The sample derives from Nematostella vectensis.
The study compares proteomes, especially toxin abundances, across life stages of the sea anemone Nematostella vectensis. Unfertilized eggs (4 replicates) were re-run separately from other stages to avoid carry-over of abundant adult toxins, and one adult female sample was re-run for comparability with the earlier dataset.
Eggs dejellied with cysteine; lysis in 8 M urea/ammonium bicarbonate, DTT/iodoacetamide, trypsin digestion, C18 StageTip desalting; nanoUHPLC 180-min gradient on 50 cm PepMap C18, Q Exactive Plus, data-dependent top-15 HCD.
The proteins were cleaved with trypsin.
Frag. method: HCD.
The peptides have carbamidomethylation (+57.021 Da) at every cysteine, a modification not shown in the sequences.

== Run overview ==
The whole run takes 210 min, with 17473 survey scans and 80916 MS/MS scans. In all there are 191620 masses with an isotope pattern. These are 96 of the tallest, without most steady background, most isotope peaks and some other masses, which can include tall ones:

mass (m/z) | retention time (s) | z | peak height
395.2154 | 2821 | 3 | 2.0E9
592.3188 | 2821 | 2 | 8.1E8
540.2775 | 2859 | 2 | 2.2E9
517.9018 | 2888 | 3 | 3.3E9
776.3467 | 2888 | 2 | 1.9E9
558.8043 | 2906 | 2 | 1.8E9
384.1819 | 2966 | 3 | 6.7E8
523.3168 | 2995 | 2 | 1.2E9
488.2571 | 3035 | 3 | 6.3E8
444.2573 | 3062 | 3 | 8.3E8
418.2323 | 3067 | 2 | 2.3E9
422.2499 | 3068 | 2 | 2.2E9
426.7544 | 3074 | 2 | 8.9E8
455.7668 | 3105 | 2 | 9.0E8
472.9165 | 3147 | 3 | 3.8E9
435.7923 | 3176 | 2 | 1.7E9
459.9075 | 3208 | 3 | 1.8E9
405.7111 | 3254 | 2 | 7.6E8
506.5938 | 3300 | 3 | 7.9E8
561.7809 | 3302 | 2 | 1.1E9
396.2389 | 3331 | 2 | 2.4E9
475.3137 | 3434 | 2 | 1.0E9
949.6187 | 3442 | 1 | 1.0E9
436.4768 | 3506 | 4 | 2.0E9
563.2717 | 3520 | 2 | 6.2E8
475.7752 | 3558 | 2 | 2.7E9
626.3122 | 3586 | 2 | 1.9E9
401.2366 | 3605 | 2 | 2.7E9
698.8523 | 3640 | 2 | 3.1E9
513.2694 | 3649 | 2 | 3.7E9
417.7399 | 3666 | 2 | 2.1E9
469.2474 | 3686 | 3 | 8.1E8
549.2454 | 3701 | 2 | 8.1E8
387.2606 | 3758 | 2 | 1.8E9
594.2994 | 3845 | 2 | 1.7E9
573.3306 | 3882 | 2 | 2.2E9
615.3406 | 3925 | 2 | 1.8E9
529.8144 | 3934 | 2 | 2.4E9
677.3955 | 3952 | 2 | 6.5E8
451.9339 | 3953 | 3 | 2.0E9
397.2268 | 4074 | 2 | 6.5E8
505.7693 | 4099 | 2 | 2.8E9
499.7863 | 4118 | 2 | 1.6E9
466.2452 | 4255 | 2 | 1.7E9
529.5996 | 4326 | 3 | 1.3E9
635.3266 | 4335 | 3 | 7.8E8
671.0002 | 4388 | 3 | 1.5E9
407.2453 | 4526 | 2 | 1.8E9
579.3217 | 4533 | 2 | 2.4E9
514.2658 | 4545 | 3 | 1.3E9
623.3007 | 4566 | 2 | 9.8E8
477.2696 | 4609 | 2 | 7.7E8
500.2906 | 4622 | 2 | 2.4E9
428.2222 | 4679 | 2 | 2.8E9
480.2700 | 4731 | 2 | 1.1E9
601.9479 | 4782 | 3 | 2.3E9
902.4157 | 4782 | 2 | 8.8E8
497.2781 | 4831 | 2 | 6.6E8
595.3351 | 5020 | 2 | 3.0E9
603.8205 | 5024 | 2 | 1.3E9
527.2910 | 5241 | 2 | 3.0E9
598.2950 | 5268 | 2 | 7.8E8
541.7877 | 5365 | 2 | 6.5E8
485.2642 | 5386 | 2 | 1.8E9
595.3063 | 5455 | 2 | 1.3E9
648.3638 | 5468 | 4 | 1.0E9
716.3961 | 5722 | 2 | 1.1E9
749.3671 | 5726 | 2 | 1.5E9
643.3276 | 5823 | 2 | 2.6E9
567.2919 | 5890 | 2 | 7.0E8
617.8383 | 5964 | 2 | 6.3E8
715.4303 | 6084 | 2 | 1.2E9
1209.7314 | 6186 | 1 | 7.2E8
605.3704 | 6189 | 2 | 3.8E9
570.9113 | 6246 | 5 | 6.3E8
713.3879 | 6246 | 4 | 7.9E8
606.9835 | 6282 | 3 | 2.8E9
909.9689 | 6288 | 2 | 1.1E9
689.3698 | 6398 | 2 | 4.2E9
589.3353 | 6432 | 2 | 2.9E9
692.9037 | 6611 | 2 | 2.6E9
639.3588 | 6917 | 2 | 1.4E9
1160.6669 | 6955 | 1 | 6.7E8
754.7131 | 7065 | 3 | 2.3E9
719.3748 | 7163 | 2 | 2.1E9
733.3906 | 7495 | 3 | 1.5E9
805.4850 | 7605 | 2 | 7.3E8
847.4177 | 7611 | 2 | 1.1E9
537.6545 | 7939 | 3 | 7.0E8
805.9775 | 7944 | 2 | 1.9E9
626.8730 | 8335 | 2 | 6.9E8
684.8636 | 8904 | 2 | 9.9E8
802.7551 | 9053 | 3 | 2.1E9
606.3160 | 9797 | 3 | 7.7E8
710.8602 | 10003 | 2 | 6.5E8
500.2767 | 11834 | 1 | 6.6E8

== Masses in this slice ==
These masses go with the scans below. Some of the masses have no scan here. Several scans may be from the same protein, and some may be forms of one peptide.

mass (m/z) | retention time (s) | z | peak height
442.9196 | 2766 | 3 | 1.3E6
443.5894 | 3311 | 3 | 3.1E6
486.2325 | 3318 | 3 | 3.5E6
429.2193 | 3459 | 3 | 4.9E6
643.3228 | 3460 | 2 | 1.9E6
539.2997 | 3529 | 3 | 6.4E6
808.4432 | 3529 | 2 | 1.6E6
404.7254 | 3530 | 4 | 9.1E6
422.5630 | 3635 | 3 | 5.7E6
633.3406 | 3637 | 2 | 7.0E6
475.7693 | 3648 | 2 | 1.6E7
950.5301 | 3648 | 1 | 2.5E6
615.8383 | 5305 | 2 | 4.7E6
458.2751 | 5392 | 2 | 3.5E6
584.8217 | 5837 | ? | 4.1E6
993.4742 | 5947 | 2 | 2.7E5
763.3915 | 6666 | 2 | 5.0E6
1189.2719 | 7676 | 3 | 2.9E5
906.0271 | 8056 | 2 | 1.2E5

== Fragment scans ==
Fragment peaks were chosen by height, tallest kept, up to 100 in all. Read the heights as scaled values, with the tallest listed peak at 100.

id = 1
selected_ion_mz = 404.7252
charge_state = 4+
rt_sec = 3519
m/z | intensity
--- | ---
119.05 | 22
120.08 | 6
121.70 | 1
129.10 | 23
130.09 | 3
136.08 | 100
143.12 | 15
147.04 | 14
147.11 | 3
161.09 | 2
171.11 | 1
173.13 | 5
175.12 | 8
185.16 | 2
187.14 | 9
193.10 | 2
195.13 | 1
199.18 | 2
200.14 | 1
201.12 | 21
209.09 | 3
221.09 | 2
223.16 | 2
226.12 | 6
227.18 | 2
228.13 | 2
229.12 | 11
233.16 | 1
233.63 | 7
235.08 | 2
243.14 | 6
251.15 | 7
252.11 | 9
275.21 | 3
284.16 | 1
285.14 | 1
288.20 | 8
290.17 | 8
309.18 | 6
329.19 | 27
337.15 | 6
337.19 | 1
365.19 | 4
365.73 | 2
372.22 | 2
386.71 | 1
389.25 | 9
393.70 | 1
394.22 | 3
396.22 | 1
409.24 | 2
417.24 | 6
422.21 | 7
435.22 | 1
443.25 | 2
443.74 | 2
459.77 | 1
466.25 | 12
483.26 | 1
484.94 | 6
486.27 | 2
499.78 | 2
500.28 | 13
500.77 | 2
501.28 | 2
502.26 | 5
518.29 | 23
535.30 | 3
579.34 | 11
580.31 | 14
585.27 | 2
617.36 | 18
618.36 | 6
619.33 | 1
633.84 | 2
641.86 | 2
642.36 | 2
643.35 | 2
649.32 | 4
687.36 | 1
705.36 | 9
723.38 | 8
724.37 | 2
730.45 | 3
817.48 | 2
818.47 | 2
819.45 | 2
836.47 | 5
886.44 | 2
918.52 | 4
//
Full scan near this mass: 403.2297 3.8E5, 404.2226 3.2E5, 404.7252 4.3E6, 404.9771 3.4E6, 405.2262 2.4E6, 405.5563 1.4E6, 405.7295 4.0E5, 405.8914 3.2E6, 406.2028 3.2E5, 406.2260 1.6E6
Leading candidate: YGINHITSLVENKK, probability 99%
Source protein: 60S ribosomal protein L7a (NEMVEDRAFT_v1g236492, A7RN14)
Peak labels: {"y1 +K": 147.11, "y2 +K": 275.21, "y3 +N": 389.25, "y3^2": 195.13, "y4 +E": 518.29, "y5 +V": 617.36, "y5^2": 309.18, "y6 +L": 730.45, "y6^2": 365.73, "y7 +S": 817.48, "y7^2": 409.24, "y8 +T": 918.52, "y8^2": 459.77, "y11^2 +NHI": 641.86, "y13^3 +GI": 484.94, "b2 +YG": 221.09, "b5 +INH": 585.27, "b8 +ITS": 886.44, "y1-18": 129.10, "y1-17": 130.09, "y3-17": 372.22, "y4-18": 500.28, "a2": 193.10, "internal INH": 365.19, "internal GINH": 422.21, "Y immonium": 136.08, "y11^2 M+1": 642.36}

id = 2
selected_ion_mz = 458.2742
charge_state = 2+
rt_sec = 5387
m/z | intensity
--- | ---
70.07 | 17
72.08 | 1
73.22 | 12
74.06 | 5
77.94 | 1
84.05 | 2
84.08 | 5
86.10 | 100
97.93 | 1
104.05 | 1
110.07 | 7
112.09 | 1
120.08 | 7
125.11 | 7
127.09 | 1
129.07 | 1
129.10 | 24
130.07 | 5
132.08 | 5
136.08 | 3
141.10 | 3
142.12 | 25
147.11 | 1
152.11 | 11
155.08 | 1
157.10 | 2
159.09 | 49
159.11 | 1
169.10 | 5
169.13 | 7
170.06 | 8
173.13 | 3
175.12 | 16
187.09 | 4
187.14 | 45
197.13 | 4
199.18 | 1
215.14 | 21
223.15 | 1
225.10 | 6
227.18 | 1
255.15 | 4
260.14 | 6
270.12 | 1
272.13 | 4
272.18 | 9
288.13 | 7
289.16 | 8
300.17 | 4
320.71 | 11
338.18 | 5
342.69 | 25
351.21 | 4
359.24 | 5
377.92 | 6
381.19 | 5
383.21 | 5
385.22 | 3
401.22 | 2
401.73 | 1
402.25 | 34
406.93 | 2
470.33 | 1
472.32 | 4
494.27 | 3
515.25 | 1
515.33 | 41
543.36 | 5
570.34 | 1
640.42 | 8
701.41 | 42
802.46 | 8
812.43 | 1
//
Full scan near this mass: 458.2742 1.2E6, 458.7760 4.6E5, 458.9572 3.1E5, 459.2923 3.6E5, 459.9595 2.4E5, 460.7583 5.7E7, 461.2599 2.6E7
Leading candidate: LTWLLNR, probability 99%
Source protein: Asparagine--tRNA ligase, cytoplasmic (NEMVEDRAFT_v1g184858, A7S2H8)
Peak labels: {"y1 +R": 175.12, "y2 +N": 289.16, "y3 +L": 402.25, "y4 +L": 515.33, "y5 +W": 701.41, "y5^2": 351.21, "y6 +T": 802.46, "y6^2": 401.73, "b2 +LT": 215.14, "b3 +W": 401.22, "y2-17": 272.13, "y3-17": 385.22, "y5-17^2": 342.69, "b2-18": 197.13, "b3-18": 383.21, "a2": 187.14, "internal LL-28": 199.18, "internal LL": 227.18, "internal TW-28": 260.14, "internal TW-18": 270.12, "internal WL-28": 272.18, "internal TW": 288.13, "internal WL": 300.17, "T immonium": 74.06, "L/I immonium": 86.10, "R-17 immonium": 112.09, "W immonium": 159.09}

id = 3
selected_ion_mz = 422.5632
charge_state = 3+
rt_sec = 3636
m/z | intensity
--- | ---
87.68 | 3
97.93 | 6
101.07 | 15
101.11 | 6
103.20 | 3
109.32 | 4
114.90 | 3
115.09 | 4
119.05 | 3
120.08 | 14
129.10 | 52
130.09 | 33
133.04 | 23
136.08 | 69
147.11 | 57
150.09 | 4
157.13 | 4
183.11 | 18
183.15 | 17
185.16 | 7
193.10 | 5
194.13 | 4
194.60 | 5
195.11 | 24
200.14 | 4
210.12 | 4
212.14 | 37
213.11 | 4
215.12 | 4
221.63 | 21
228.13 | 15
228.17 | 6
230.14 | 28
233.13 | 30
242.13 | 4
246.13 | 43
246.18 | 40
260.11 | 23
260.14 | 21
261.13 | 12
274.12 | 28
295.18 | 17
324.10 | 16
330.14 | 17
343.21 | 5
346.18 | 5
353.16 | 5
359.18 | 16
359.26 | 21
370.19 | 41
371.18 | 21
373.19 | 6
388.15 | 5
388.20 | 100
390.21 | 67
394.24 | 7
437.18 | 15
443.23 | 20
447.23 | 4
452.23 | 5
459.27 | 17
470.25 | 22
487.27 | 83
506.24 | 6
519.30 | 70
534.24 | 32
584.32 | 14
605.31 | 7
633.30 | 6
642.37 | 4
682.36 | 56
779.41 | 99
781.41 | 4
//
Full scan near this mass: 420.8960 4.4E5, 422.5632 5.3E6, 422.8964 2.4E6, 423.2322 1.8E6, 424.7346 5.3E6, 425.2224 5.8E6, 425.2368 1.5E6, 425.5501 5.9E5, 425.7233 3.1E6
Leading candidate: KMQVPYCIVK, probability 99%
Source protein: 60S ribosomal protein L7a (NEMVEDRAFT_v1g236492, A7RN14)
Peak labels: {"y1 +K": 147.11, "y2 +V": 246.18, "y3 +I": 359.26, "y4 +C": 519.30, "y5 +Y": 682.36, "y6 +P": 779.41, "y6^2": 390.21, "b2 +KM": 260.14, "b3 +Q": 388.20, "b3^2": 194.60, "b4 +V": 487.27, "b5 +P": 584.32, "y1-18": 129.10, "y1-17": 130.09, "y2-18": 228.17, "b2-18": 242.13, "b3-18": 370.19, "b3-17": 371.18, "b4-17": 470.25, "a1": 101.11, "a4": 459.27, "internal QV-28": 200.14, "internal QV": 228.13, "internal CI-28": 246.13, "internal MQ": 260.11, "internal CI": 274.12, "internal YC": 324.10, "internal MQV": 359.18, "internal CIV": 373.19, "internal YCI": 437.18, "internal PYCI": 534.24, "internal PYCIV": 633.30, "Q immonium": 101.07, "C(cam) immonium": 133.04, "Y immonium": 136.08}

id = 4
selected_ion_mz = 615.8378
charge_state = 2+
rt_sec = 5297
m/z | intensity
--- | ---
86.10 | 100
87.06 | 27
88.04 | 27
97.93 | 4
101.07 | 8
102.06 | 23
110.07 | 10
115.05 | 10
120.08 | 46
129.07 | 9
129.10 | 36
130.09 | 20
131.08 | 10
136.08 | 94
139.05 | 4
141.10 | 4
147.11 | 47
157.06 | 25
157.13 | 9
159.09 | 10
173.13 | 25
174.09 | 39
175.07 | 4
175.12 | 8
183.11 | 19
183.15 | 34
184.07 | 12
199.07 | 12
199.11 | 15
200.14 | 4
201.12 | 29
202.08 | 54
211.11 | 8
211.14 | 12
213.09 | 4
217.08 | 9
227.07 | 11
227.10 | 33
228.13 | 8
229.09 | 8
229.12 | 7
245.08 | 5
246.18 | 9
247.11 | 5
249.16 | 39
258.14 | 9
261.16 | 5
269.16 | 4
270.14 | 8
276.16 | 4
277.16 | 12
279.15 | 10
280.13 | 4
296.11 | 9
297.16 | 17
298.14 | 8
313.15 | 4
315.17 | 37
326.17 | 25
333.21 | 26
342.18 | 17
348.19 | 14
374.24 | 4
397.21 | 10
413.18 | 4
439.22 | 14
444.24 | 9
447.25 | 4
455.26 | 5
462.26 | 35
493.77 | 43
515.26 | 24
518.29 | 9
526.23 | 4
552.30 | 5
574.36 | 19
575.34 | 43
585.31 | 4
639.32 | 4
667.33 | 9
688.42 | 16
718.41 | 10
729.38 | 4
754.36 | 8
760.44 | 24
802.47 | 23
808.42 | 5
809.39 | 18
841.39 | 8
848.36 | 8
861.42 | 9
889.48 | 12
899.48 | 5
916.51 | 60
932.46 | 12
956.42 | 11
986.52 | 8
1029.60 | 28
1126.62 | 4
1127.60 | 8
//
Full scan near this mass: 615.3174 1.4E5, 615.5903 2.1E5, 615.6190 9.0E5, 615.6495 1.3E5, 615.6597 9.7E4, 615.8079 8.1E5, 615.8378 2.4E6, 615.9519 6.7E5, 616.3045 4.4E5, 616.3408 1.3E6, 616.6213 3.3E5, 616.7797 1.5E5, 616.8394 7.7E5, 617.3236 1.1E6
Leading candidate: NSLNNLIESVK, probability 99%
Source protein: 60S ribosomal protein L7a (NEMVEDRAFT_v1g236492, A7RN14)
Peak labels: {"y1 +K": 147.11, "y2 +V": 246.18, "y3 +S": 333.21, "y4 +E": 462.26, "y5 +I": 575.34, "y6 +L": 688.42, "y7 +N": 802.47, "y8 +N": 916.51, "y9 +L": 1029.60, "b2 +NS": 202.08, "b3 +L": 315.17, "y1-18": 129.10, "y1-17": 130.09, "y4-18": 444.24, "y8-17": 899.48, "b2-18": 184.07, "b3-18": 297.16, "b3-17": 298.14, "b5-17": 526.23, "a1": 87.06, "a2": 174.09, "internal LNN": 342.18, "internal LNNL": 455.26, "L/I immonium": 86.10, "E immonium": 102.06}

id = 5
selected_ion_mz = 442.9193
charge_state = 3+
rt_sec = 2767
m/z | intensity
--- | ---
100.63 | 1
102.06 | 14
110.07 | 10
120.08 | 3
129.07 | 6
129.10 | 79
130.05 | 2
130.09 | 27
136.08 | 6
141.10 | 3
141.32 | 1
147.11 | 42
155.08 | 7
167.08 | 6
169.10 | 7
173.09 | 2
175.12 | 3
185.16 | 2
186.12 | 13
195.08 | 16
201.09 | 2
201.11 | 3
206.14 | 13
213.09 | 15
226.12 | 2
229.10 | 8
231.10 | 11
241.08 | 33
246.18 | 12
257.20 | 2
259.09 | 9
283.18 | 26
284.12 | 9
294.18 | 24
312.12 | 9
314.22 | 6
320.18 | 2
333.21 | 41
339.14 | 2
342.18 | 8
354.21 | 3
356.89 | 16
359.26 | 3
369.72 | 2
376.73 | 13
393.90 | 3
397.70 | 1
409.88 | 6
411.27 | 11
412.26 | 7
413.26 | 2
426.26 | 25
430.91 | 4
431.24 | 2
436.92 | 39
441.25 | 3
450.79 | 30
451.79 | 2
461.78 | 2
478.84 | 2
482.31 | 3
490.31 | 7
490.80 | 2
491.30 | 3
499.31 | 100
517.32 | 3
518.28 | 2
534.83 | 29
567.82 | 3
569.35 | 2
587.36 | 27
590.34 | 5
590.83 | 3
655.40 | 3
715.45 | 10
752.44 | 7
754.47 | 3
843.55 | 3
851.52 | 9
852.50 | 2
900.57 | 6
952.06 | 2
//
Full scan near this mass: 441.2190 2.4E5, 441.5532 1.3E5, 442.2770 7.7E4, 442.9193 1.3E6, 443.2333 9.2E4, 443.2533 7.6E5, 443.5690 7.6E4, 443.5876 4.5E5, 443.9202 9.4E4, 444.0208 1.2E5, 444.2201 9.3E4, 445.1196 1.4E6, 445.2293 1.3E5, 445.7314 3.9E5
Leading candidate: EEAPGKKPMLVK, probability 99%
Source protein: 60S ribosomal protein L7a (NEMVEDRAFT_v1g236492, A7RN14)
Peak labels: {"y1 +K": 147.11, "y2 +V": 246.18, "y3 +L": 359.26, "y4 +M": 490.31, "y5 +P": 587.36, "y5^2": 294.18, "y6 +K": 715.45, "y7 +K": 843.55, "y8 +G": 900.57, "y8^2": 450.79, "y9^2 +P": 499.31, "y9^3": 333.21, "y10^2 +A": 534.83, "y10^3": 356.89, "b2 +EE": 259.09, "b11^2": 590.83, "y1-18": 129.10, "y1-17": 130.09, "y9-17^2": 490.80, "y11-18^2": 590.34, "b2-18": 241.08, "b3-18": 312.12, "a1": 102.06, "a2": 231.10, "parent-18^3": 436.92, "internal AP-28": 141.10, "internal PG": 155.08, "internal AP": 169.10, "internal EA-28": 173.09, "internal GK": 186.12, "internal EA": 201.09, "internal PM-28": 201.11, "internal APG": 226.12, "internal PM": 229.10, "internal KK": 257.20, "internal PGK": 283.18, "internal GKK": 314.22, "internal PML": 342.18, "internal APGK": 354.21, "internal PGKK": 411.27, "internal PMLV": 441.25, "y9-17^2 M+1": 491.30}

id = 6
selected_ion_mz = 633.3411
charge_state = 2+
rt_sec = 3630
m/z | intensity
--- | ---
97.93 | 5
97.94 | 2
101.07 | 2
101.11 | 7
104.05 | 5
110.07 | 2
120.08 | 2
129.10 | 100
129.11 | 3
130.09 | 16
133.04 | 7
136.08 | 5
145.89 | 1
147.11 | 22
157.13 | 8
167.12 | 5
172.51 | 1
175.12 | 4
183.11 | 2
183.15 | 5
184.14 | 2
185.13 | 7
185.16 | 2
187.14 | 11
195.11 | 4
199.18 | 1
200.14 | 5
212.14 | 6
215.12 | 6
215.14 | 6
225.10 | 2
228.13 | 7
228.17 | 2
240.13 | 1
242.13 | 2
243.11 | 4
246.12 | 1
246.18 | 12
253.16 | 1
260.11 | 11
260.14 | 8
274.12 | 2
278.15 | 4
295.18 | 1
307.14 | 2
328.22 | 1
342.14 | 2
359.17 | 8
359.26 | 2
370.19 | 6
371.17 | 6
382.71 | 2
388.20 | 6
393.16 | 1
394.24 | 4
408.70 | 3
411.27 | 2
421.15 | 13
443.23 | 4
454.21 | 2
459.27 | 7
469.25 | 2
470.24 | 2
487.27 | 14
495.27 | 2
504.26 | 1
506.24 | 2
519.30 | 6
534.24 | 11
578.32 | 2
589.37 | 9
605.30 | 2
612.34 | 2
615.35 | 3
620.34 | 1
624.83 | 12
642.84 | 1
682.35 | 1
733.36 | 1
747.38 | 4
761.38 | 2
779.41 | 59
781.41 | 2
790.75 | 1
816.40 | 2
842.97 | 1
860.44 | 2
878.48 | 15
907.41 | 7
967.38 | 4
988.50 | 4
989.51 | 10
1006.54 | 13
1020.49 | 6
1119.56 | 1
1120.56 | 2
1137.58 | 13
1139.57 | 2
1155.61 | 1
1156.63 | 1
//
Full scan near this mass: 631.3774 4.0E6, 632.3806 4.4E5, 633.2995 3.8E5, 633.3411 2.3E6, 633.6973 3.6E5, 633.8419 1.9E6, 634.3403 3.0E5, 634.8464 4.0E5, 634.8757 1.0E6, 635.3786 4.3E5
The same neutral mass as scan 3, at another charge and at about the same time. Recurring here: that scan's b3, b4, y1, y2, y3, y4, y5 and y6.
Leading candidate: KMQVPYCIVK, probability 99%
Source protein: 60S ribosomal protein L7a (NEMVEDRAFT_v1g236492, A7RN14)
Peak labels: {"y1 +K": 147.11, "y2 +V": 246.18, "y3 +I": 359.26, "y4 +C": 519.30, "y5 +Y": 682.35, "y6 +P": 779.41, "y7 +V": 878.48, "y8 +Q": 1006.54, "y9 +M": 1137.58, "b2 +KM": 260.14, "b3 +Q": 388.20, "b4 +V": 487.27, "b6 +PY": 747.38, "b7 +C": 907.41, "b7^2": 454.21, "b8 +I": 1020.49, "b9 +V": 1119.56, "y1-18": 129.10, "y1-17": 130.09, "y2-18": 228.17, "y8-17": 989.51, "y8-17^2": 495.27, "y9-17": 1120.56, "b2-18": 242.13, "b2-17": 243.11, "b3-18": 370.19, "b3-17": 371.17, "b4-18": 469.25, "b4-17": 470.24, "a1": 101.11, "a4": 459.27, "parent-17^2": 624.83, "internal QV-28": 200.14, "internal QV": 228.13, "internal MQ": 260.11, "internal CI": 274.12, "internal MQV": 359.17, "internal PYC": 421.15, "internal PYCI": 534.24, "Q immonium": 101.07, "M immonium": 104.05, "C(cam) immonium": 133.04, "Y immonium": 136.08}

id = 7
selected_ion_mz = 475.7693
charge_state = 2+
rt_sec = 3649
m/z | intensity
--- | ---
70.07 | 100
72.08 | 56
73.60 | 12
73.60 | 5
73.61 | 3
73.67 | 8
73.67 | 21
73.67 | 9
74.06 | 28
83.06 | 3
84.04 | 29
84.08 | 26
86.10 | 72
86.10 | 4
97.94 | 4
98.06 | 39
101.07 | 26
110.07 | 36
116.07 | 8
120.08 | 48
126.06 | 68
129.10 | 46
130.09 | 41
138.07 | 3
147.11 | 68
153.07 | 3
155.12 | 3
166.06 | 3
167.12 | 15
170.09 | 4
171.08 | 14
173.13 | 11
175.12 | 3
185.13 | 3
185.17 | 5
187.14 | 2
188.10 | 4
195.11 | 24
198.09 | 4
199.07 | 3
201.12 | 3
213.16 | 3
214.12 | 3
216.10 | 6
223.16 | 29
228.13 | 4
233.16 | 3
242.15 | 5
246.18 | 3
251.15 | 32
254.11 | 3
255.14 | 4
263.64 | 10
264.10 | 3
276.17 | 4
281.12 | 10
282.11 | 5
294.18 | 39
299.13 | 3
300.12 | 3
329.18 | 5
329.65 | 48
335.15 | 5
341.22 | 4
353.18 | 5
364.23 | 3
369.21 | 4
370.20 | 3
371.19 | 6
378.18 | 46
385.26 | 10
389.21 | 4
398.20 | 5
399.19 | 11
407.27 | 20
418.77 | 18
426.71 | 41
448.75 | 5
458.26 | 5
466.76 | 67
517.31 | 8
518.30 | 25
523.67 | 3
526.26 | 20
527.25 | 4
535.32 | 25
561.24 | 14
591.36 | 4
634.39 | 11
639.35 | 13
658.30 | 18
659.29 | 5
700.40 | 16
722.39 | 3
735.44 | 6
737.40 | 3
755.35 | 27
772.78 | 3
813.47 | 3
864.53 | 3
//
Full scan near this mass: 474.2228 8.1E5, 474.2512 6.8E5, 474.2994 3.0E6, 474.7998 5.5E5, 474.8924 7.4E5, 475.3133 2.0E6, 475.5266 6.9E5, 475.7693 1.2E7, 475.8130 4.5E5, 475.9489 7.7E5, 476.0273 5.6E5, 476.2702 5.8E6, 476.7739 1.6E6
Leading candidate: QSTVQLFK, probability 99%
Source protein: 60S ribosomal protein L7a (NEMVEDRAFT_v1g236492, A7RN14)
Peak labels: {"y1 +K": 147.11, "y2 +F": 294.18, "y3 +L": 407.27, "y4 +Q": 535.32, "y5 +V": 634.39, "y6 +T": 735.44, "b2 +QS": 216.10, "y1-18": 129.10, "y1-17": 130.09, "y2-18": 276.17, "y4-17": 518.30, "b2-18": 198.09, "b2-17": 199.07, "b3-18": 299.13, "b3-17": 300.12, "b4-18": 398.20, "b4-17": 399.19, "b5-18": 526.26, "b6-18": 639.35, "a1": 101.07, "a2": 188.10, "parent-18^2": 466.76, "internal TVQ": 329.18, "internal VQL": 341.22, "V immonium": 72.08, "T immonium": 74.06, "Q-17 immonium": 84.04, "K-17 immonium": 84.08, "L/I immonium": 86.10, "F immonium": 120.08}

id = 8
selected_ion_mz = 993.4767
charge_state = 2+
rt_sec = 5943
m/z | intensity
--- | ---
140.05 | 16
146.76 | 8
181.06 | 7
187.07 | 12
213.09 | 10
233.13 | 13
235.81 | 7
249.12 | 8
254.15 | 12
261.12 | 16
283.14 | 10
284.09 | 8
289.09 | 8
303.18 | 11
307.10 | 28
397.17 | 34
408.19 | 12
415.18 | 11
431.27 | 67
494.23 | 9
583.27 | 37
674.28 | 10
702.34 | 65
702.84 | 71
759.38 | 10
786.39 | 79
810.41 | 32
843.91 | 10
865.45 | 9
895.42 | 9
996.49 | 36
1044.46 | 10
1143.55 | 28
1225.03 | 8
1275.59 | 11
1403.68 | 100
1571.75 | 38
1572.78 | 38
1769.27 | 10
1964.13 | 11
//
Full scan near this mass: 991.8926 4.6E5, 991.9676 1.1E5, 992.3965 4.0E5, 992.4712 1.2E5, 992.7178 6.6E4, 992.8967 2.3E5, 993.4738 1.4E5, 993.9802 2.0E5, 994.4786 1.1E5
Leading candidate: EGIDPAPYFWYTDQRK, probability 99%
Source protein: Asparagine--tRNA ligase, cytoplasmic (NEMVEDRAFT_v1g184858, A7S2H8)
Peak labels: {"y3 +QRK": 431.27, "y6 +YTD": 810.41, "y7 +W": 996.49, "y8 +F": 1143.55, "y10 +PY": 1403.68, "y10^2": 702.34, "y12 +PA": 1571.75, "y12^2": 786.39, "y13^2 +D": 843.91, "b2 +EG": 187.07, "b4 +ID": 415.18, "b6 +PA": 583.27, "b4-18": 397.17, "b5-18": 494.23, "internal DP": 213.09, "internal PY-28": 233.13, "internal PY": 261.12, "internal PYF": 408.19, "y10^2 M+1": 702.84}

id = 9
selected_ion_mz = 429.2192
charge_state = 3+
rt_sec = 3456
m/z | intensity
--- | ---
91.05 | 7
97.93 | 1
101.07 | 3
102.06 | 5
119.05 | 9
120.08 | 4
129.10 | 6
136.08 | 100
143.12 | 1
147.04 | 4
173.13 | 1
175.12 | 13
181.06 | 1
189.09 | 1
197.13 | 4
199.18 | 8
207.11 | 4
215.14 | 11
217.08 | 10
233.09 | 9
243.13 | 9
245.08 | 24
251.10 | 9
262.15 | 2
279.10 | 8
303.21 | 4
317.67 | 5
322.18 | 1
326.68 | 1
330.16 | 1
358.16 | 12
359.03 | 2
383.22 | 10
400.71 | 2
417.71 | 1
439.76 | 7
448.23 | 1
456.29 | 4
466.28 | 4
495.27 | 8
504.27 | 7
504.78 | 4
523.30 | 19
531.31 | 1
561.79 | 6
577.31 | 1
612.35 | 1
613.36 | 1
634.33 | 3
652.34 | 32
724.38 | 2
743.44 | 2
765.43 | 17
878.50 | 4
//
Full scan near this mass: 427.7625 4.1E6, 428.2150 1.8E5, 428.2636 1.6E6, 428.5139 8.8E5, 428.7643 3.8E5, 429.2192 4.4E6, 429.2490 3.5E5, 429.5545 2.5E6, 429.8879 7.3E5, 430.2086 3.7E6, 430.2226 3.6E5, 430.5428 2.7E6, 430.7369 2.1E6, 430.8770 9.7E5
Leading candidate: YDELIEGYKR, probability 99%
Source protein: Asparagine--tRNA ligase, cytoplasmic (NEMVEDRAFT_v1g184858, A7S2H8)
Peak labels: {"y1 +R": 175.12, "y2 +K": 303.21, "y3 +Y": 466.28, "y4 +G": 523.30, "y4^2": 262.15, "y5 +E": 652.34, "y5^2": 326.68, "y6 +I": 765.43, "y6^2": 383.22, "y7 +L": 878.50, "y7^2": 439.76, "y8^2 +E": 504.27, "y9^2 +D": 561.79, "b2 +YD": 279.10, "y5-18": 634.33, "y5-18^2": 317.67, "y8-18^2": 495.27, "a2": 251.10, "internal EL-28": 215.14, "internal DE-28": 217.08, "internal EL": 243.13, "internal DE": 245.08, "internal DEL": 358.16, "E immonium": 102.06, "Y immonium": 136.08}

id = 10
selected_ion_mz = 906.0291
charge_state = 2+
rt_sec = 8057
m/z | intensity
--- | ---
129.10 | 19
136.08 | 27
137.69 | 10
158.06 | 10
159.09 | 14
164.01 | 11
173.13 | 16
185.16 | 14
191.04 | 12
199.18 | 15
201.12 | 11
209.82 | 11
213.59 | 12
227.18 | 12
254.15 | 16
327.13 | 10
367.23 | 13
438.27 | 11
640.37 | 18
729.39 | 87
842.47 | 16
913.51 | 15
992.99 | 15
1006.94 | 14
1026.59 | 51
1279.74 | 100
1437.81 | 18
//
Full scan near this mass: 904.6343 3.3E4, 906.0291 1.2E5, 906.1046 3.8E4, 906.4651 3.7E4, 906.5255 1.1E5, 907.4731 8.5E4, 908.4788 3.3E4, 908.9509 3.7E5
Leading candidate: LLFGTPGVLALPGLSEAR, probability 90%
Source protein: Fibronectin type-III domain-containing protein (NEMVEDRAFT_v1g242265, A7S1W3)
Peak labels: {"y7": 729.39, "y8 +L": 842.47, "y9 +A": 913.51, "y10 +L": 1026.59, "y13 +PGV": 1279.74, "y13^2": 640.37, "y15 +GT": 1437.81, "b2 +LL": 227.18, "a2": 199.18, "internal LS-28": 173.13, "internal LS": 201.12, "internal PGV": 254.15, "internal PGVL": 367.23, "internal PGVLA": 438.27}

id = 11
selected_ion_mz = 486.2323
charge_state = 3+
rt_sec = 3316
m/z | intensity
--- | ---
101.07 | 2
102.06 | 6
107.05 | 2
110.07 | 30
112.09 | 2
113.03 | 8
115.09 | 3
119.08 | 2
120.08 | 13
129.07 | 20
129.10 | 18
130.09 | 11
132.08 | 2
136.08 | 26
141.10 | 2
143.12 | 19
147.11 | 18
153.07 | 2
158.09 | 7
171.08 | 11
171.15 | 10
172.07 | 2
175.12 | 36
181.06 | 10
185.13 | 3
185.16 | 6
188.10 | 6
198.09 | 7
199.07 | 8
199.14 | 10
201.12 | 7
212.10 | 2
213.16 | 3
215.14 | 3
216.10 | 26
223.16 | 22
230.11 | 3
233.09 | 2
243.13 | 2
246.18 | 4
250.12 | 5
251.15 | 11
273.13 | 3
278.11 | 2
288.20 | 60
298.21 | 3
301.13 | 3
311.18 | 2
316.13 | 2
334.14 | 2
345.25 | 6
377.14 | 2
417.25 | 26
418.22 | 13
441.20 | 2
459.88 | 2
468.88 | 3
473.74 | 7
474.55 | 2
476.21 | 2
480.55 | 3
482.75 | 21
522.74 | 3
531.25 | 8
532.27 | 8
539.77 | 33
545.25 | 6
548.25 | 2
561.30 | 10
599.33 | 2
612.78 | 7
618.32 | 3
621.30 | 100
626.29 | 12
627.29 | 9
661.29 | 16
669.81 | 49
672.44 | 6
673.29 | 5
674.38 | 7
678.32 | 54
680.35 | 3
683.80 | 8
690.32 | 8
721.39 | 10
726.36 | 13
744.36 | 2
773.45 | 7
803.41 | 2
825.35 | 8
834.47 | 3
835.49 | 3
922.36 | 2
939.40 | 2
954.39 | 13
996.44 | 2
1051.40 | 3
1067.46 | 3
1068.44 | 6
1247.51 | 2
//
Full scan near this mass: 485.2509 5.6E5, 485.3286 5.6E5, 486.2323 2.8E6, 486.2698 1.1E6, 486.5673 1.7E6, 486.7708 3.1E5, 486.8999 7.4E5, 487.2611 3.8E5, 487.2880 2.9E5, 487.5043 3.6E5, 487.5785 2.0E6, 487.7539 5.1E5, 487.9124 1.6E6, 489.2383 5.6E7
Leading candidate: TNYNERFDEIR, probability 99%
Source protein: 60S ribosomal protein L7a (NEMVEDRAFT_v1g236492, A7RN14)
Peak labels: {"y1 +R": 175.12, "y2 +I": 288.20, "y3 +E": 417.25, "y4 +D": 532.27, "y6^2 +RF": 418.22, "y7^2 +E": 482.75, "y8^2 +N": 539.77, "y9^2 +Y": 621.30, "y10^2 +N": 678.32, "b2 +TN": 216.10, "y1-17": 158.09, "y7-18^2": 473.74, "y8-17^2": 531.25, "y9-17^2": 612.78, "y10-17^2": 669.81, "b2-18": 198.09, "b2-17": 199.07, "a2": 188.10, "parent-17^3": 480.55, "internal EI-28": 215.14, "internal EI": 243.13, "internal NY-28": 250.12, "internal NY": 278.11, "internal ERFD": 548.25, "E immonium": 102.06, "R-17 immonium": 112.09, "F immonium": 120.08, "Y immonium": 136.08}

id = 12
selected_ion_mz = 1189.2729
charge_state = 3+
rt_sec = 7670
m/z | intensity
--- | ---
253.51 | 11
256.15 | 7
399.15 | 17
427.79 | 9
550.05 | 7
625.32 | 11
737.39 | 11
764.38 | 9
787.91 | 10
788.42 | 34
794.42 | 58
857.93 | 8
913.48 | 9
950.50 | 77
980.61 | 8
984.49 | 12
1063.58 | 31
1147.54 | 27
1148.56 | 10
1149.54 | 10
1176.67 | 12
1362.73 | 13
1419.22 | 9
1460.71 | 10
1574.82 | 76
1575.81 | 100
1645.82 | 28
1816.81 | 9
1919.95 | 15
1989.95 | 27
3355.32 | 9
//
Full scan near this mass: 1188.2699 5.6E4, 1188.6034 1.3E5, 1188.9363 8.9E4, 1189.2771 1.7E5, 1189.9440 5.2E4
Leading candidate: VLYSSAPHEYPITSVSWAPDGELLGVGSFNTLR at M+3, probability 90%
Source protein: Intraflagellar transport protein 80 homolog (NEMVEDRAFT_v1g167102, A7S6M0)
Peak labels: {"y6": 737.39, "y7 +G": 794.42, "y9 +GV": 950.50, "y10 +L": 1063.58, "y11 +L": 1176.67, "y13 +GE": 1362.73, "y15 +PD": 1574.82, "y15^2": 787.91, "b9": 984.49, "b10 +Y": 1147.54, "y14-17": 1460.71, "b14-18^2": 764.38, "internal PDGE": 399.15, "internal PDGELL": 625.32, "y15^2 M+1": 788.42, "y15 M+1": 1575.81}

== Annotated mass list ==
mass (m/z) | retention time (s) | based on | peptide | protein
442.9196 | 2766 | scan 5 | EEAPGKKPMLVK | 60S ribosomal protein L7a (A7RN14)
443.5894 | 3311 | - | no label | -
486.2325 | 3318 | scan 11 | TNYNERFDEIR | 60S ribosomal protein L7a (A7RN14)
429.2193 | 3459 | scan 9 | YDELIEGYKR | Asparagine--tRNA ligase, cytoplasmic (A7S2H8)
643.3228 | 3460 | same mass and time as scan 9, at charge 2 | YDELIEGYKR | Asparagine--tRNA ligase, cytoplasmic (A7S2H8)
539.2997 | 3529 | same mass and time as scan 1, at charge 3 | YGINHITSLVENKK | 60S ribosomal protein L7a (A7RN14)
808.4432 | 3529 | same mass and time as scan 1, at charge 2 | YGINHITSLVENKK | 60S ribosomal protein L7a (A7RN14)
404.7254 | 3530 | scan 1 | YGINHITSLVENKK | 60S ribosomal protein L7a (A7RN14)
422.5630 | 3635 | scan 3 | KMQVPYCIVK | 60S ribosomal protein L7a (A7RN14)
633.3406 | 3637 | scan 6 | KMQVPYCIVK | 60S ribosomal protein L7a (A7RN14)
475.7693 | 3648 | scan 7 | QSTVQLFK | 60S ribosomal protein L7a (A7RN14)
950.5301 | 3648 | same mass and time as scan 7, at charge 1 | QSTVQLFK | 60S ribosomal protein L7a (A7RN14)
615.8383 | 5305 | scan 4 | NSLNNLIESVK | 60S ribosomal protein L7a (A7RN14)
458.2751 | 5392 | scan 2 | LTWLLNR | Asparagine--tRNA ligase, cytoplasmic (A7S2H8)
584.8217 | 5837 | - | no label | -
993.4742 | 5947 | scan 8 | EGIDPAPYFWYTDQRK | Asparagine--tRNA ligase, cytoplasmic (A7S2H8)
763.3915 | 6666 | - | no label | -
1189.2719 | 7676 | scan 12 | VLYSSAPHEYPITSVSWAPDGELLGVGSFNTLR at M+3 | Intraflagellar transport protein 80 homolog (A7S6M0)
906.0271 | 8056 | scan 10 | LLFGTPGVLALPGLSEAR | Fibronectin type-III domain-containing protein (A7S1W3)

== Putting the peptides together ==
- Scans 1, 3, 4, 5, 6, 7 and 11: 6 peptides of 60S ribosomal protein L7a (NEMVEDRAFT_v1g236492, A7RN14). These scans cover residues 90-97, 126-151, 176-185 and 213-234 of its 263 residues.
- Scans 2, 8 and 9: 3 peptides of Asparagine--tRNA ligase, cytoplasmic (NEMVEDRAFT_v1g184858, A7S2H8). These scans cover residues 498-523 and 540-546 of its 564 residues.